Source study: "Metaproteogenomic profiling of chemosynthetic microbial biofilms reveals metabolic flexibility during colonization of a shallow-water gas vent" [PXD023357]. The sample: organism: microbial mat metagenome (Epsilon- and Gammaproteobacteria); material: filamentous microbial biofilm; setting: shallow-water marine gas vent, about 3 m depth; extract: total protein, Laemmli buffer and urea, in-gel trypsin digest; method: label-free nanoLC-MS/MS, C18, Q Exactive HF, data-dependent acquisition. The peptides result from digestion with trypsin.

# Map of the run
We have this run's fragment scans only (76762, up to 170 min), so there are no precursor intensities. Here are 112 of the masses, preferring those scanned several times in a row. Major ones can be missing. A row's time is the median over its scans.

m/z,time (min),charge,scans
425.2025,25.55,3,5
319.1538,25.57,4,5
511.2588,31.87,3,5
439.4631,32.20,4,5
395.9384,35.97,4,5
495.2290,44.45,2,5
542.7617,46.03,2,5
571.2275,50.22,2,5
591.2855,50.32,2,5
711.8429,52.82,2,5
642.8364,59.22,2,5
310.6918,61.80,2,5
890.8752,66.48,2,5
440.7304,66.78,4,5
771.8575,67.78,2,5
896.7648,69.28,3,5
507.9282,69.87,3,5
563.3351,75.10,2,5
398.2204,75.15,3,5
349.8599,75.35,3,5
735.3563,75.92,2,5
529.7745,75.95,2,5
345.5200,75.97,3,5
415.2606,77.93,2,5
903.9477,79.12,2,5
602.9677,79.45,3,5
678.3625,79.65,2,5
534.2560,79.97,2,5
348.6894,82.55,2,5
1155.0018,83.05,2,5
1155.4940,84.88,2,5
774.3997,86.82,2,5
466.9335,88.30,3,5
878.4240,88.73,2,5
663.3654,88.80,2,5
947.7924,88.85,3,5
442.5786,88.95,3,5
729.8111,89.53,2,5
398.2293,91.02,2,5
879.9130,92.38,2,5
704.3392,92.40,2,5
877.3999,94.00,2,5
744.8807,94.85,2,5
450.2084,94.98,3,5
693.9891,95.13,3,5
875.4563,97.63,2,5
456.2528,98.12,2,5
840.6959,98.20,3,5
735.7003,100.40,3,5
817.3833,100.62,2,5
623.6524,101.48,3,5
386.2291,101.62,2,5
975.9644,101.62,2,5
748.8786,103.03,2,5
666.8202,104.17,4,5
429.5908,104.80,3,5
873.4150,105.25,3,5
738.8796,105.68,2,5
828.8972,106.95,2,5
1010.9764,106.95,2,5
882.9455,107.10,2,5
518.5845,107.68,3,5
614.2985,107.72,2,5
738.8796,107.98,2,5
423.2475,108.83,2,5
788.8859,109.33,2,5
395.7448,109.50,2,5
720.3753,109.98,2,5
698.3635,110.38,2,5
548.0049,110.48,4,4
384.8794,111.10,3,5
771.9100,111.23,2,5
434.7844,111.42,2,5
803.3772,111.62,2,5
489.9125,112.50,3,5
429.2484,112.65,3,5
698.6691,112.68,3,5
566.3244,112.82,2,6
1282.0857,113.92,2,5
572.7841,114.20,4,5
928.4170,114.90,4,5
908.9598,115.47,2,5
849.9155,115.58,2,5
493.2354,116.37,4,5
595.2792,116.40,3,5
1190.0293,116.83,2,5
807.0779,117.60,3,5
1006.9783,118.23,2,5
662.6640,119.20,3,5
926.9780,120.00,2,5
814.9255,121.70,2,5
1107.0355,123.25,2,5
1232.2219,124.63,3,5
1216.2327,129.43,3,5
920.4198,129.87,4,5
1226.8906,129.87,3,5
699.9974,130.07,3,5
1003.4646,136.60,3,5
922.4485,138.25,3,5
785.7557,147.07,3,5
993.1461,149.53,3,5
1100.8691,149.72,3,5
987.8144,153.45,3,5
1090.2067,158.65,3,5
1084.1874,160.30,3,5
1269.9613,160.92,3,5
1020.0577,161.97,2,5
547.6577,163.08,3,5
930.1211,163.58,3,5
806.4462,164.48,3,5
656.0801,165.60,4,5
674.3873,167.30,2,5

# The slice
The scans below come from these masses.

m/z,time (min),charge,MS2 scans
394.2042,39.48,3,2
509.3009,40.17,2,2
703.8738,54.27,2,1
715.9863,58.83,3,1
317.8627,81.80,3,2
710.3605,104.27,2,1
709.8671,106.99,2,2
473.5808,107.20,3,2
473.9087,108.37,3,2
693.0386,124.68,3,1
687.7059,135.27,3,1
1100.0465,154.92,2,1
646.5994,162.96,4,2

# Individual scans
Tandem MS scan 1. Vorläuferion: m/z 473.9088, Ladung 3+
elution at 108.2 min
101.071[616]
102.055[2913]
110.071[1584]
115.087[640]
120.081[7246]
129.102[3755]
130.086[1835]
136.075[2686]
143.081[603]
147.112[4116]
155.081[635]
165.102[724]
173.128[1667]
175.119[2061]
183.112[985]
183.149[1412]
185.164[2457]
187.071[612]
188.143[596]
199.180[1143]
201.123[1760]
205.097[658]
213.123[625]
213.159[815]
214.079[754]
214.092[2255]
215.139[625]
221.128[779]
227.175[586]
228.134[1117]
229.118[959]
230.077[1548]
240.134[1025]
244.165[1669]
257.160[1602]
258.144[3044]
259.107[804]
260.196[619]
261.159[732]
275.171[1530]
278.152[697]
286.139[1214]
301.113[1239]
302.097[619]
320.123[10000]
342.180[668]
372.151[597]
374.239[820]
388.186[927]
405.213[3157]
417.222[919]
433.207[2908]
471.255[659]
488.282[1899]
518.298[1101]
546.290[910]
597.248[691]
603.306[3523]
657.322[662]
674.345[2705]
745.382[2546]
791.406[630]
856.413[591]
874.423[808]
Candidates, best first:
1. FGN(deam)LIEAADNVQK - 99%
Fragment matches: y1 = 147.112, y2 = 275.171, y3 = 374.239, y4 = 488.282, y5 = 603.306, y6 = 674.345, y7 = 745.382, y8 = 874.423, b2 = 205.097, b3 = 320.123, b4 = 433.207, b5 = 546.290, y1-H2O = 129.102, y1-NH3 = 130.086, y2-H2O = 257.160, y2-NH3 = 258.144, y4-NH3 = 471.255, y8-H2O = 856.413, b6-H2O = 657.322, a4 = 405.213, a5 = 518.298, int. AA-CO = 115.087, int. AA = 143.081, int. AD = 187.071, int. LI-CO = 199.180, int. N(deam)L-CO = 201.123, int. LI = 227.175, int. VQ = 228.134, int. N(deam)L = 229.118, int. DN = 230.077, int. GN(deam)L = 286.139, int. ADN = 301.113, int. AADN = 372.151, imm(Q) = 101.071, imm(E) = 102.055, imm(F) = 120.081

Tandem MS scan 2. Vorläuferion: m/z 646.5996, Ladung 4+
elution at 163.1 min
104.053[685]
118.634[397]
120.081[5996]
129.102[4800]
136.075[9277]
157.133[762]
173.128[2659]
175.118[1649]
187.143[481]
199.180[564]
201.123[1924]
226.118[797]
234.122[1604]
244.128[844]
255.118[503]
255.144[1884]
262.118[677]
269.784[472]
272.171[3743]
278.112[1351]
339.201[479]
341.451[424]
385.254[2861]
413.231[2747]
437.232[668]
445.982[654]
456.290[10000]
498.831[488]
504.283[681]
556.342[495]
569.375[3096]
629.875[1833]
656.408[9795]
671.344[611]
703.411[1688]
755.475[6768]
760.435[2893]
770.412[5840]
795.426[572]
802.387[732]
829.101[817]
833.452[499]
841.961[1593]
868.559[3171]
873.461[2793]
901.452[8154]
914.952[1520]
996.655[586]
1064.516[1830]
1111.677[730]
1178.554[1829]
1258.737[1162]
Candidates, best first:
1. VTLRGENMYNFFDKLVSIALPR - 99%
Fragment matches: y1 = 175.118, y2 = 272.171, y3 = 385.254, y4 = 456.290, y5 = 569.375, y6 = 656.408, y7 = 755.475, y8 = 868.559, y9 = 996.655, y9 2+ = 498.831, y10 = 1111.677, y10 2+ = 556.342, y11 = 1258.737, y11 2+ = 629.875, y12 2+ = 703.411, y13 2+ = 760.435, y14 2+ = 841.961, b2 = 201.123, b7 = 770.412, b8 = 901.452, b9 = 1064.516, b10 = 1178.554, b15 2+ = 914.952, y2-NH3 = 255.144, y14-NH3 2+ = 833.452, a2 = 173.128, a8 = 873.461, int. NF-CO = 234.122, int. DK = 244.128, int. NF = 262.118, int. YN = 278.112, int. FDKL = 504.283, imm(M) = 104.053, imm(F) = 120.081, imm(Y) = 136.075

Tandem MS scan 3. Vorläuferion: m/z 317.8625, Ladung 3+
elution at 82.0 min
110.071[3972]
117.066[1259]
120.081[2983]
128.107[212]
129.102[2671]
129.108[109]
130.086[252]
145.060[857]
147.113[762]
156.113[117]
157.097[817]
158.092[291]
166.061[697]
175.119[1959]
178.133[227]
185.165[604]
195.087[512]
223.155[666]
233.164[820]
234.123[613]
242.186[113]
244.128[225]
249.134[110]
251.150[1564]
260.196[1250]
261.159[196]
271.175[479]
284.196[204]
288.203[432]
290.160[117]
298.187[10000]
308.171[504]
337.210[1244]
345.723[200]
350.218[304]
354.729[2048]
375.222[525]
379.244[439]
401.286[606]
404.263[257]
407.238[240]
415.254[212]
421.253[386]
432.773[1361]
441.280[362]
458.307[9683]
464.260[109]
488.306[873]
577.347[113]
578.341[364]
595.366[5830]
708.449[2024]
Candidates, best first:
1. SGVLHGLLR - 99%
Fragment matches: y1 = 175.119, y2 = 288.203, y3 = 401.286, y4 = 458.307, y5 = 595.366, y5 2+ = 298.187, y6 = 708.449, y6 2+ = 354.729, y7 2+ = 404.263, y8 2+ = 432.773, b2 = 145.060, b3 = 244.128, y1-NH3 = 158.092, y2-NH3 = 271.175, y4-NH3 = 441.280, y5-NH3 = 578.341, a2 = 117.066, int. GV-CO = 129.102, int. GV = 157.097, int. HG = 195.087, int. LH-CO = 223.155, int. LH = 251.150, int. GLL = 284.196, int. LHG = 308.171, int. VLH = 350.218, int. GVLH = 407.238, int. LHGL = 421.253, imm(H) = 110.071

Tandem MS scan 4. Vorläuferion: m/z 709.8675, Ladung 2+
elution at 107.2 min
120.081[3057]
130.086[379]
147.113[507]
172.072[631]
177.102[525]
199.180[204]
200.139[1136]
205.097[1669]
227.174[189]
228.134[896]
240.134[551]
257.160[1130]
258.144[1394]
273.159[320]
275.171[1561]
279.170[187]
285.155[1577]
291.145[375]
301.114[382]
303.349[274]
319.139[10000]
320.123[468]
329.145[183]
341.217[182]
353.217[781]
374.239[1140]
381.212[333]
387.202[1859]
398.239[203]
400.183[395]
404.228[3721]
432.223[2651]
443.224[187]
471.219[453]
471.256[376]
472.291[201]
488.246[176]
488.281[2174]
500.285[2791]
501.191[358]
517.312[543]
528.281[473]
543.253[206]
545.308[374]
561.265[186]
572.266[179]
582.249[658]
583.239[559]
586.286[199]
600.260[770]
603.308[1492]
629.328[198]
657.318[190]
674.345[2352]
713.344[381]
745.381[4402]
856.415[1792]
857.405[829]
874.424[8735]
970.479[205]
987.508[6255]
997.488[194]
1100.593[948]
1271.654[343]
Against scan 1, this peptide measures about 0.98 Da lighter. The peaks in common include scan 1's b2, y1, y2, y3, y4, y5 and y8. Moved by the same mass: that scan's b3 to 319.139, b4 to 432.223, b5 to 545.308.
Candidates, best first:
1. FGNLIEAADNVQK - 99%
Fragment matches: y1 = 147.113, y2 = 275.171, y3 = 374.239, y4 = 488.281, y5 = 603.308, y8 = 874.424, y9 = 987.508, y10 = 1100.593, y12 = 1271.654, b2 = 205.097, b3 = 319.139, b4 = 432.223, b5 = 545.308, b6 = 674.345, b7 = 745.381, y1-NH3 = 130.086, y2-H2O = 257.160, y2-NH3 = 258.144, y4-NH3 = 471.256, y5-NH3 = 586.286, y8-H2O = 856.415, y8-NH3 = 857.405, y9-NH3 = 970.479, b5-NH3 = 528.281, b6-NH3 = 657.318, a2 = 177.102, a3 = 291.145, a4 = 404.228, a5 = 517.312, int. GN = 172.072, int. LI-CO = 199.180, int. NL-CO = 200.139, int. LI = 227.174, int. NL = 228.134, int. GNL = 285.155, int. ADN = 301.114, int. DNV = 329.145, int. NLI = 341.217, int. GNLI = 398.239, int. ADNV = 400.183, imm(F) = 120.081

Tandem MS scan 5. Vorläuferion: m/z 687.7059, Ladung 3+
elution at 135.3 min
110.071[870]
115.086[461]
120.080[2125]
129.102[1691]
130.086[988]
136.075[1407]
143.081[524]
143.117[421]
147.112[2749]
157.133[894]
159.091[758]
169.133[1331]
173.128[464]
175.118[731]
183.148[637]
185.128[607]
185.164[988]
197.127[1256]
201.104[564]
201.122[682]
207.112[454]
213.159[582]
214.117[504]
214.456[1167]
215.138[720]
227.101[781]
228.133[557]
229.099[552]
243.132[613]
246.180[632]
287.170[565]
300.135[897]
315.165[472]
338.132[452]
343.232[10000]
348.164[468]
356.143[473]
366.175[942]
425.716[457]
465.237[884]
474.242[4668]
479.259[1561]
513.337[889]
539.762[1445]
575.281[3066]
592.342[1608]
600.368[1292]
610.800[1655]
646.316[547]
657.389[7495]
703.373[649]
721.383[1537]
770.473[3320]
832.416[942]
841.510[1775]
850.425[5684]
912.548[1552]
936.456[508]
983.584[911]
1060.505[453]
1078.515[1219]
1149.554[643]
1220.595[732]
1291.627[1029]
Candidates, best first:
1. EVHLIEEPMAAAIGSGIPVK - 99%
Fragment matches: y1 = 147.112, y2 = 246.180, y3 = 343.232, y5 = 513.337, y6 = 600.368, y7 = 657.389, y8 = 770.473, y9 = 841.510, y10 = 912.548, y11 = 983.584, b3 = 366.175, b4 = 479.259, b5 = 592.342, b6 = 721.383, b7 = 850.425, b7 2+ = 425.716, b8 2+ = 474.242, b9 = 1078.515, b9 2+ = 539.762, b10 = 1149.554, b10 2+ = 575.281, b11 = 1220.595, b11 2+ = 610.800, b12 = 1291.627, b12 2+ = 646.316, y1-H2O = 129.102, y1-NH3 = 130.086, b3-H2O = 348.164, b6-H2O = 703.373, b7-H2O = 832.416, b8-H2O 2+ = 465.237, b9-H2O = 1060.505, a2 = 201.122, int. AA-CO = 115.086, int. AA = 143.081, int. AI-CO = 157.133, int. PV-CO = 169.133, int. AI = 185.128, int. PV = 197.127, int. PM-CO = 201.104, int. AAA = 214.117, int. IE-CO = 215.138, int. EP = 227.101, int. PM = 229.099, int. IE = 243.132, int. PMA = 300.135, int. IGSG = 315.165, int. EEP-H2O = 338.132, int. EEP = 356.143, imm(H) = 110.071

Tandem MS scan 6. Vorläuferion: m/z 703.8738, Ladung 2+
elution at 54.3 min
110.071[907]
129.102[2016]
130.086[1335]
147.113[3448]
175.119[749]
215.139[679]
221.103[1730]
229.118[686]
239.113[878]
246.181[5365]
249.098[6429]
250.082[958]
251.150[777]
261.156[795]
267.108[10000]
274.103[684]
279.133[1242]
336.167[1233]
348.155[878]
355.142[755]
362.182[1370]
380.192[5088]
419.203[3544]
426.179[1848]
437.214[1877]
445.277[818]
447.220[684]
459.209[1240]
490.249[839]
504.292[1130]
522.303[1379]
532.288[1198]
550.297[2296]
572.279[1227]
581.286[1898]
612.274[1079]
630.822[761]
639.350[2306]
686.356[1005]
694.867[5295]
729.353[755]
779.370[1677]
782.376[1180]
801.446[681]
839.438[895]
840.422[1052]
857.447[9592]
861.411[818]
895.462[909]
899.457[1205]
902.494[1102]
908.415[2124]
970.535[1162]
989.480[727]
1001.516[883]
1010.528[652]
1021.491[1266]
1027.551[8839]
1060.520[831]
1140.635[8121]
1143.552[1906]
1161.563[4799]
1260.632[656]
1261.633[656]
Candidates, best first:
1. EHLGLPNREDVK - 99%
Fragment matches: y1 = 147.113, y2 = 246.181, y4 = 490.249, y7 = 857.447, y8 = 970.535, y9 = 1027.551, y10 = 1140.635, y11 2+ = 639.350, b2 = 267.108, b3 = 380.192, b4 = 437.214, b5 = 550.297, b10 = 1161.563, b10 2+ = 581.286, b11 = 1260.632, b11 2+ = 630.822, y1-H2O = 129.102, y1-NH3 = 130.086, y7-H2O = 839.438, y7-NH3 = 840.422, y9-NH3 = 1010.528, b2-H2O = 249.098, b3-H2O = 362.182, b4-H2O = 419.203, b5-H2O = 532.288, b10-H2O = 1143.552, b10-H2O 2+ = 572.279, a2 = 239.113, a5 = 522.303, p-H2O 2+ = 694.867, int. HL = 251.150, int. PNRED = 612.274, imm(H) = 110.071, b11 isotope = 1261.633

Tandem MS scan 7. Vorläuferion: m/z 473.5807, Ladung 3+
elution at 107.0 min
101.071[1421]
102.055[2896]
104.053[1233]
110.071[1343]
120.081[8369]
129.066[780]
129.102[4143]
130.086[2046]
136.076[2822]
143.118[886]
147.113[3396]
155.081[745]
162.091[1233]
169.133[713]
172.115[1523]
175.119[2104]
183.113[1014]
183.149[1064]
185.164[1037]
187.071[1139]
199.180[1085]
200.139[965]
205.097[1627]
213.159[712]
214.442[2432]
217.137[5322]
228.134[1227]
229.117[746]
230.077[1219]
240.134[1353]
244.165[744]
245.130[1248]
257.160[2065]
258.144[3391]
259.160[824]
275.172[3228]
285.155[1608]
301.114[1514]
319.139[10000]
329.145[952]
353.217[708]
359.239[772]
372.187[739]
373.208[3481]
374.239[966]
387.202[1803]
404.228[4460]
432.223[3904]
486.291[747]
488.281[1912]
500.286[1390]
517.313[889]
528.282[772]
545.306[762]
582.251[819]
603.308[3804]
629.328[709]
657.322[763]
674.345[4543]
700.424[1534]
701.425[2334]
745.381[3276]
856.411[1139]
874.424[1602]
The same neutral mass as scan 4, in a different charge state and at about the same time. Shared peaks include scan 4's b6, b7, y1, y2, y3, y4, y5 and y8.
Candidates, best first:
1. FGNLIEAADNVQK - 99%
Fragment matches: y1 = 147.113, y2 = 275.172, y3 = 374.239, y4 = 488.281, y5 = 603.308, y8 = 874.424, b2 = 205.097, b3 = 319.139, b4 = 432.223, b5 = 545.306, b6 = 674.345, b7 = 745.381, y1-H2O = 129.102, y1-NH3 = 130.086, y2-H2O = 257.160, y2-NH3 = 258.144, y8-H2O = 856.411, b5-NH3 = 528.282, b6-NH3 = 657.322, a4 = 404.228, a5 = 517.313, int. AD = 187.071, int. NL-CO = 200.139, int. NL = 228.134, int. DN = 230.077, int. GNL = 285.155, int. ADN = 301.114, int. DNV = 329.145, imm(Q) = 101.071, imm(E) = 102.055, imm(F) = 120.081

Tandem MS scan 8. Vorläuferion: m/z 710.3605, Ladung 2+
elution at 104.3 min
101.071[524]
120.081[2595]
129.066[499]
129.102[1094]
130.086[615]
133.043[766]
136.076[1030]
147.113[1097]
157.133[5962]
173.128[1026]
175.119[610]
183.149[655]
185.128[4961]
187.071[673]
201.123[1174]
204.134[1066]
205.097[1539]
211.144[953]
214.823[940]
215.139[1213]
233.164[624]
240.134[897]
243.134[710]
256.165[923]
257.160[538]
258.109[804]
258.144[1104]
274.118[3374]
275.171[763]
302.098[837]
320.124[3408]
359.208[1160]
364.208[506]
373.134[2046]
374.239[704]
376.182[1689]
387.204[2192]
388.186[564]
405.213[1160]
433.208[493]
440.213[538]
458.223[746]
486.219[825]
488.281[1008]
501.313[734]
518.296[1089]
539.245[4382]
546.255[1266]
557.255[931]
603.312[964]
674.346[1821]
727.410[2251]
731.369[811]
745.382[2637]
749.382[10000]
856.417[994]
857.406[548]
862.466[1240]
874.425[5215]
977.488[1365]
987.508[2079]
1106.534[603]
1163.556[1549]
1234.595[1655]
Same neutral mass as scan 1, at another charge, but 4 min earlier. The peaks in common include scan 1's y1, y2, y3, y4, y5, y6, y7 and y8.
Candidates, best first:
1. FGN(deam)LIEAADNVQK - 99%
Fragment matches: y1 = 147.113, y2 = 275.171, y3 = 374.239, y4 = 488.281, y5 = 603.312, y6 = 674.346, y7 = 745.382, y8 = 874.425, y9 = 987.508, b2 = 205.097, b3 = 320.124, b4 = 433.208, y1-H2O = 129.102, y1-NH3 = 130.086, y2-H2O = 257.160, y2-NH3 = 258.144, y8-H2O = 856.417, y8-NH3 = 857.406, a4 = 405.213, int. AAD = 258.109, imm(Q) = 101.071, imm(F) = 120.081

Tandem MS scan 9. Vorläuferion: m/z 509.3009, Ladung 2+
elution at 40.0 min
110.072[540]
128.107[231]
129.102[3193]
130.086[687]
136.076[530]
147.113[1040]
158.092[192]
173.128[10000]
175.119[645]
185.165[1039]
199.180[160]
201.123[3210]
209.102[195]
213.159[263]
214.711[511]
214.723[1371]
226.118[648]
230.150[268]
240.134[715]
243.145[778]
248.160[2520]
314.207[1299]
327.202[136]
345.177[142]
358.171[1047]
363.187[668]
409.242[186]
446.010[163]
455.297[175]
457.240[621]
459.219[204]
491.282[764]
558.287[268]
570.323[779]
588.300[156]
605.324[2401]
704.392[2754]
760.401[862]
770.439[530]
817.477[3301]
Candidates, best first:
1. SILVNKDTK - 99%
Fragment matches: y1 = 147.113, y2 = 248.160, y3 = 363.187, y4 = 491.282, y5 = 605.324, y6 = 704.392, y7 = 817.477, y7 2+ = 409.242, b2 = 201.123, b3 = 314.207, b7 = 770.439, y1-H2O = 129.102, y1-NH3 = 130.086, y2-H2O = 230.150, y3-H2O = 345.177, y5-NH3 = 588.300, a2 = 173.128, int. LV-CO = 185.165, int. LV = 213.159, int. NK = 243.145, int. LVN = 327.202, int. NKD = 358.171, int. LVNK = 455.297, int. VNKD = 457.240, int. NKDT = 459.219

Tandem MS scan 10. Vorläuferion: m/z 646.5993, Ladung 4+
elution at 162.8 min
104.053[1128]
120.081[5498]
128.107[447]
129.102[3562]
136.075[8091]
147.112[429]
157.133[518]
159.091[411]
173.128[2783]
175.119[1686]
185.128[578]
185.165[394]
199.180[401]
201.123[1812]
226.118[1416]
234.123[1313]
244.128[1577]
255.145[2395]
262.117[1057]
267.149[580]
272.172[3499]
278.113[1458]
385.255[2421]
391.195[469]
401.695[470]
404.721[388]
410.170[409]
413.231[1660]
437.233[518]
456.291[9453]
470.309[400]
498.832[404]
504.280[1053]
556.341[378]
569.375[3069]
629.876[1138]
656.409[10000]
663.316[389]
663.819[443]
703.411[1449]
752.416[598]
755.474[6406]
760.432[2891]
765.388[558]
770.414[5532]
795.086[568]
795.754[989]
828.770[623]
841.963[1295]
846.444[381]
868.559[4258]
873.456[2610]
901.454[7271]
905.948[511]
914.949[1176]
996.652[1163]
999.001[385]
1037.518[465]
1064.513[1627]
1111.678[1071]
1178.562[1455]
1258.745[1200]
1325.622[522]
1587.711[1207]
Same precursor as scan 2 and at about the same time. Recurring here: that scan's y9 2+, y10, y10 2+, y11, y11 2+, y12 2+, y13 2+ and y14 2+.
Candidates, best first:
1. VTLRGENMYNFFDKLVSIALPR - 99%
Fragment matches: y1 = 175.119, y2 = 272.172, y3 = 385.255, y4 = 456.291, y5 = 569.375, y6 = 656.409, y7 = 755.474, y8 = 868.559, y9 = 996.652, y9 2+ = 498.832, y10 = 1111.678, y10 2+ = 556.341, y11 = 1258.745, y11 2+ = 629.876, y12 2+ = 703.411, y13 2+ = 760.432, y14 2+ = 841.963, y20 3+ = 795.086, y21 3+ = 828.770, b2 = 201.123, b4 = 470.309, b7 = 770.414, b8 = 901.454, b9 = 1064.513, b10 = 1178.562, b11 = 1325.622, b11 2+ = 663.316, b13 = 1587.711, b15 2+ = 914.949, y2-NH3 = 255.145, b15-H2O 2+ = 905.948, b17-H2O 2+ = 999.001, a2 = 173.128, a8 = 873.456, int. IA-CO = 157.133, int. IA = 185.128, int. NF-CO = 234.123, int. DK = 244.128, int. NF = 262.117, int. YN = 278.113, int. FDK = 391.195, int. FFD = 410.170, int. FDKL = 504.280, imm(M) = 104.053, imm(F) = 120.081, imm(Y) = 136.075, b11 2+ isotope = 663.819

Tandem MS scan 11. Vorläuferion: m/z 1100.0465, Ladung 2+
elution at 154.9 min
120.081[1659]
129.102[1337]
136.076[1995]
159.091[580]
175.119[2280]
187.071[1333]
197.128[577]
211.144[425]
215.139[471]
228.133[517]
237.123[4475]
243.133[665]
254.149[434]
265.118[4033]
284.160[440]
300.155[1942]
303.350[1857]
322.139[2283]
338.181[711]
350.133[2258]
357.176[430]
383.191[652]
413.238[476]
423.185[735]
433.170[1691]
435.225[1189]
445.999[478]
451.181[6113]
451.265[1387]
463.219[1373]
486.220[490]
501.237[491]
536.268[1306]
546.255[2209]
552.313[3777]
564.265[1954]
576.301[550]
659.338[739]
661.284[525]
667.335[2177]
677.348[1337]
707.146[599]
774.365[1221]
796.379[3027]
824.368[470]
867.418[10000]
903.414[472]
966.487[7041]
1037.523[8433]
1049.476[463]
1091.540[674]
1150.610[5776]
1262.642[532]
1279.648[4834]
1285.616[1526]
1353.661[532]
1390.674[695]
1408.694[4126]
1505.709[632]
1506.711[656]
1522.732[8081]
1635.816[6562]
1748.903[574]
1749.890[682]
Candidates, best first: none found

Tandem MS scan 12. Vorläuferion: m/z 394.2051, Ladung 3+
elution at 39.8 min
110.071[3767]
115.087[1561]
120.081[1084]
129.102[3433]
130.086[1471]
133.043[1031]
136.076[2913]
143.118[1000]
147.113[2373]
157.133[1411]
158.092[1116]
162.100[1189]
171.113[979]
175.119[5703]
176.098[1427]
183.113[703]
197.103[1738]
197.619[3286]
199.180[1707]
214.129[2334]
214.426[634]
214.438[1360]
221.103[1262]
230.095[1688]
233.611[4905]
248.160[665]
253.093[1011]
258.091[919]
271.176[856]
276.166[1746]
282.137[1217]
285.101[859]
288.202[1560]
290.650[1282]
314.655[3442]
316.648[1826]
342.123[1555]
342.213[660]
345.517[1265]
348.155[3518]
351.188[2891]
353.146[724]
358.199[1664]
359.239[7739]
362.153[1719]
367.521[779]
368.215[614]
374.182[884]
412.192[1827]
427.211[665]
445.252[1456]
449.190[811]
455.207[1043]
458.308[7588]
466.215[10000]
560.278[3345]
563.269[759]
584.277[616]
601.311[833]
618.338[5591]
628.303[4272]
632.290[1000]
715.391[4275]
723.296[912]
Candidates, best first:
1. GRHDPC(cam)VAIR - 75%
2. GRHDPC(cam)VALR - 25%
Fragment matches (first sequence): y1 = 175.119, y2 = 288.202, y3 = 359.239, y4 = 458.308, y5 = 618.338, y6 = 715.391, y6 2+ = 358.199, b2 = 214.129, b3 = 351.188, b3 2+ = 176.098, b4 = 466.215, b4 2+ = 233.611, b5 = 563.269, b5 2+ = 282.137, b6 = 723.296, b6 2+ = 362.153, y1-NH3 = 158.092, y2-NH3 = 271.176, y3-NH3 = 342.213, y5-NH3 = 601.311, b2-NH3 = 197.103, b4-NH3 = 449.190, b6-H2O 2+ = 353.146, int. VA-CO = 143.118, int. VA = 171.113, int. PC(cam)-CO = 230.095, int. HD = 253.093, int. PC(cam) = 258.091, imm(H) = 110.071, imm(C(cam)) = 133.043

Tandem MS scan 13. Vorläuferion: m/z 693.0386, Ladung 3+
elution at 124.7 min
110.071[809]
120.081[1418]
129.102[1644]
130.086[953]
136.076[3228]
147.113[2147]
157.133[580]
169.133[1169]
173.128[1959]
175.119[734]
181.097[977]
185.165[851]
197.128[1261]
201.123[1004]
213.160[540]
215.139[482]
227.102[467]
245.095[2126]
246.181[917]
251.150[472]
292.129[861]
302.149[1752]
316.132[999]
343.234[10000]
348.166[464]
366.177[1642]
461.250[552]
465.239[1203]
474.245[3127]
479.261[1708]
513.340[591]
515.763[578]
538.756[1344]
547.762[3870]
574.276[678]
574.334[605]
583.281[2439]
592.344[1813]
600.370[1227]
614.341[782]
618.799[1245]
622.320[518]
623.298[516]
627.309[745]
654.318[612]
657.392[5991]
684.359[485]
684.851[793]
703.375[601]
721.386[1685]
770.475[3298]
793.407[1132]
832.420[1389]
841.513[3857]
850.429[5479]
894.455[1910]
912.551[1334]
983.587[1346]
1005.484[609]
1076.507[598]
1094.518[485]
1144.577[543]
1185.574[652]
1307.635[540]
Relative to scan 5, the neutral mass is about 16.00 Da heavier. Recurring here: that scan's y3, y5, y6, y7, y8, y9, y10 and y11. Moved by the same mass, divided by the ion's charge: scan 5's b9 to 1094.518, b9 2+ to 547.762, b10 2+ to 583.281, b11 2+ to 618.799, b12 to 1307.635.
Candidates, best first:
1. EVHLIEEPM(ox)AAAIGSGIPVK - 99%
Fragment matches: y1 = 147.113, y2 = 246.181, y3 = 343.234, y5 = 513.340, y6 = 600.370, y7 = 657.392, y8 = 770.475, y9 = 841.513, y10 = 912.551, y11 = 983.587, y13 2+ = 614.341, b3 = 366.177, b4 = 479.261, b5 = 592.344, b6 = 721.386, b7 = 850.429, b8 2+ = 474.245, b9 = 1094.518, b9 2+ = 547.762, b10 2+ = 583.281, b11 2+ = 618.799, b12 = 1307.635, b12 2+ = 654.318, y1-H2O = 129.102, y1-NH3 = 130.086, b3-H2O = 348.166, b4-H2O = 461.250, b5-H2O = 574.334, b6-H2O = 703.375, b7-H2O = 832.420, b8-H2O 2+ = 465.239, b9-H2O = 1076.507, b9-H2O 2+ = 538.756, b10-H2O 2+ = 574.276, a2 = 201.123, int. PV-CO = 169.133, int. PV = 197.128, int. EP = 227.102, int. PM(ox) = 245.095, int. HL = 251.150, int. PM(ox)A = 316.132, imm(H) = 110.071

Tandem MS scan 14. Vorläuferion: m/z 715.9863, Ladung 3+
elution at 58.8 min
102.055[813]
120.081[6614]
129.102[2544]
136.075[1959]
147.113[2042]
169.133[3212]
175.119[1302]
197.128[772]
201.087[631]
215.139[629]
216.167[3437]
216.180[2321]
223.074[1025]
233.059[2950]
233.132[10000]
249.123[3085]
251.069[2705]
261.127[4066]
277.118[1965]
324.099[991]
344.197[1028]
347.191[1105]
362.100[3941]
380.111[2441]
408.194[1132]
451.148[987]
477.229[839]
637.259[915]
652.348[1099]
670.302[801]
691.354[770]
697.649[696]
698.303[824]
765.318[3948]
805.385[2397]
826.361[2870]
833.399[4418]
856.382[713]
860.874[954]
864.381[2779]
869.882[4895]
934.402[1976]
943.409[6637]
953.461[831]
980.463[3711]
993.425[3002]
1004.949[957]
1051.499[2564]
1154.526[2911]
Candidates, best first:
1. M(ox)LFSGEEQSKEVGAC(cam)SGGEK - 90%
Fragment matches: y1 = 147.113, y5 = 477.229, y6 = 637.259, y8 = 765.318, y9 = 864.381, y10 = 993.425, y16 2+ = 826.361, y17 2+ = 869.882, y18 2+ = 943.409, b2 = 261.127, b3 = 408.194, y1-H2O = 129.102, y17-H2O 2+ = 860.874, y18-H2O 2+ = 934.402, b2-CH4SO = 197.128, b3-CH4SO = 344.197, a2 = 233.132, imm(E) = 102.055, imm(F) = 120.081

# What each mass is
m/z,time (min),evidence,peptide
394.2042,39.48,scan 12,GRHDPC(cam)VAIR (I or L uncertain)
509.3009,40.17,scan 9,SILVNKDTK
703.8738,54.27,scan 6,EHLGLPNREDVK
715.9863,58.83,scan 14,M(ox)LFSGEEQSKEVGAC(cam)SGGEK
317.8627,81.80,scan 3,SGVLHGLLR
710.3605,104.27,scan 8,FGN(deam)LIEAADNVQK
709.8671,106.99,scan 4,FGNLIEAADNVQK
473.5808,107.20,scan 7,FGNLIEAADNVQK
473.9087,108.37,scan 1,FGN(deam)LIEAADNVQK
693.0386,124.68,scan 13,EVHLIEEPM(ox)AAAIGSGIPVK
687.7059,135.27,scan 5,EVHLIEEPMAAAIGSGIPVK
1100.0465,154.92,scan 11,no label
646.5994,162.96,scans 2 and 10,VTLRGENMYNFFDKLVSIALPR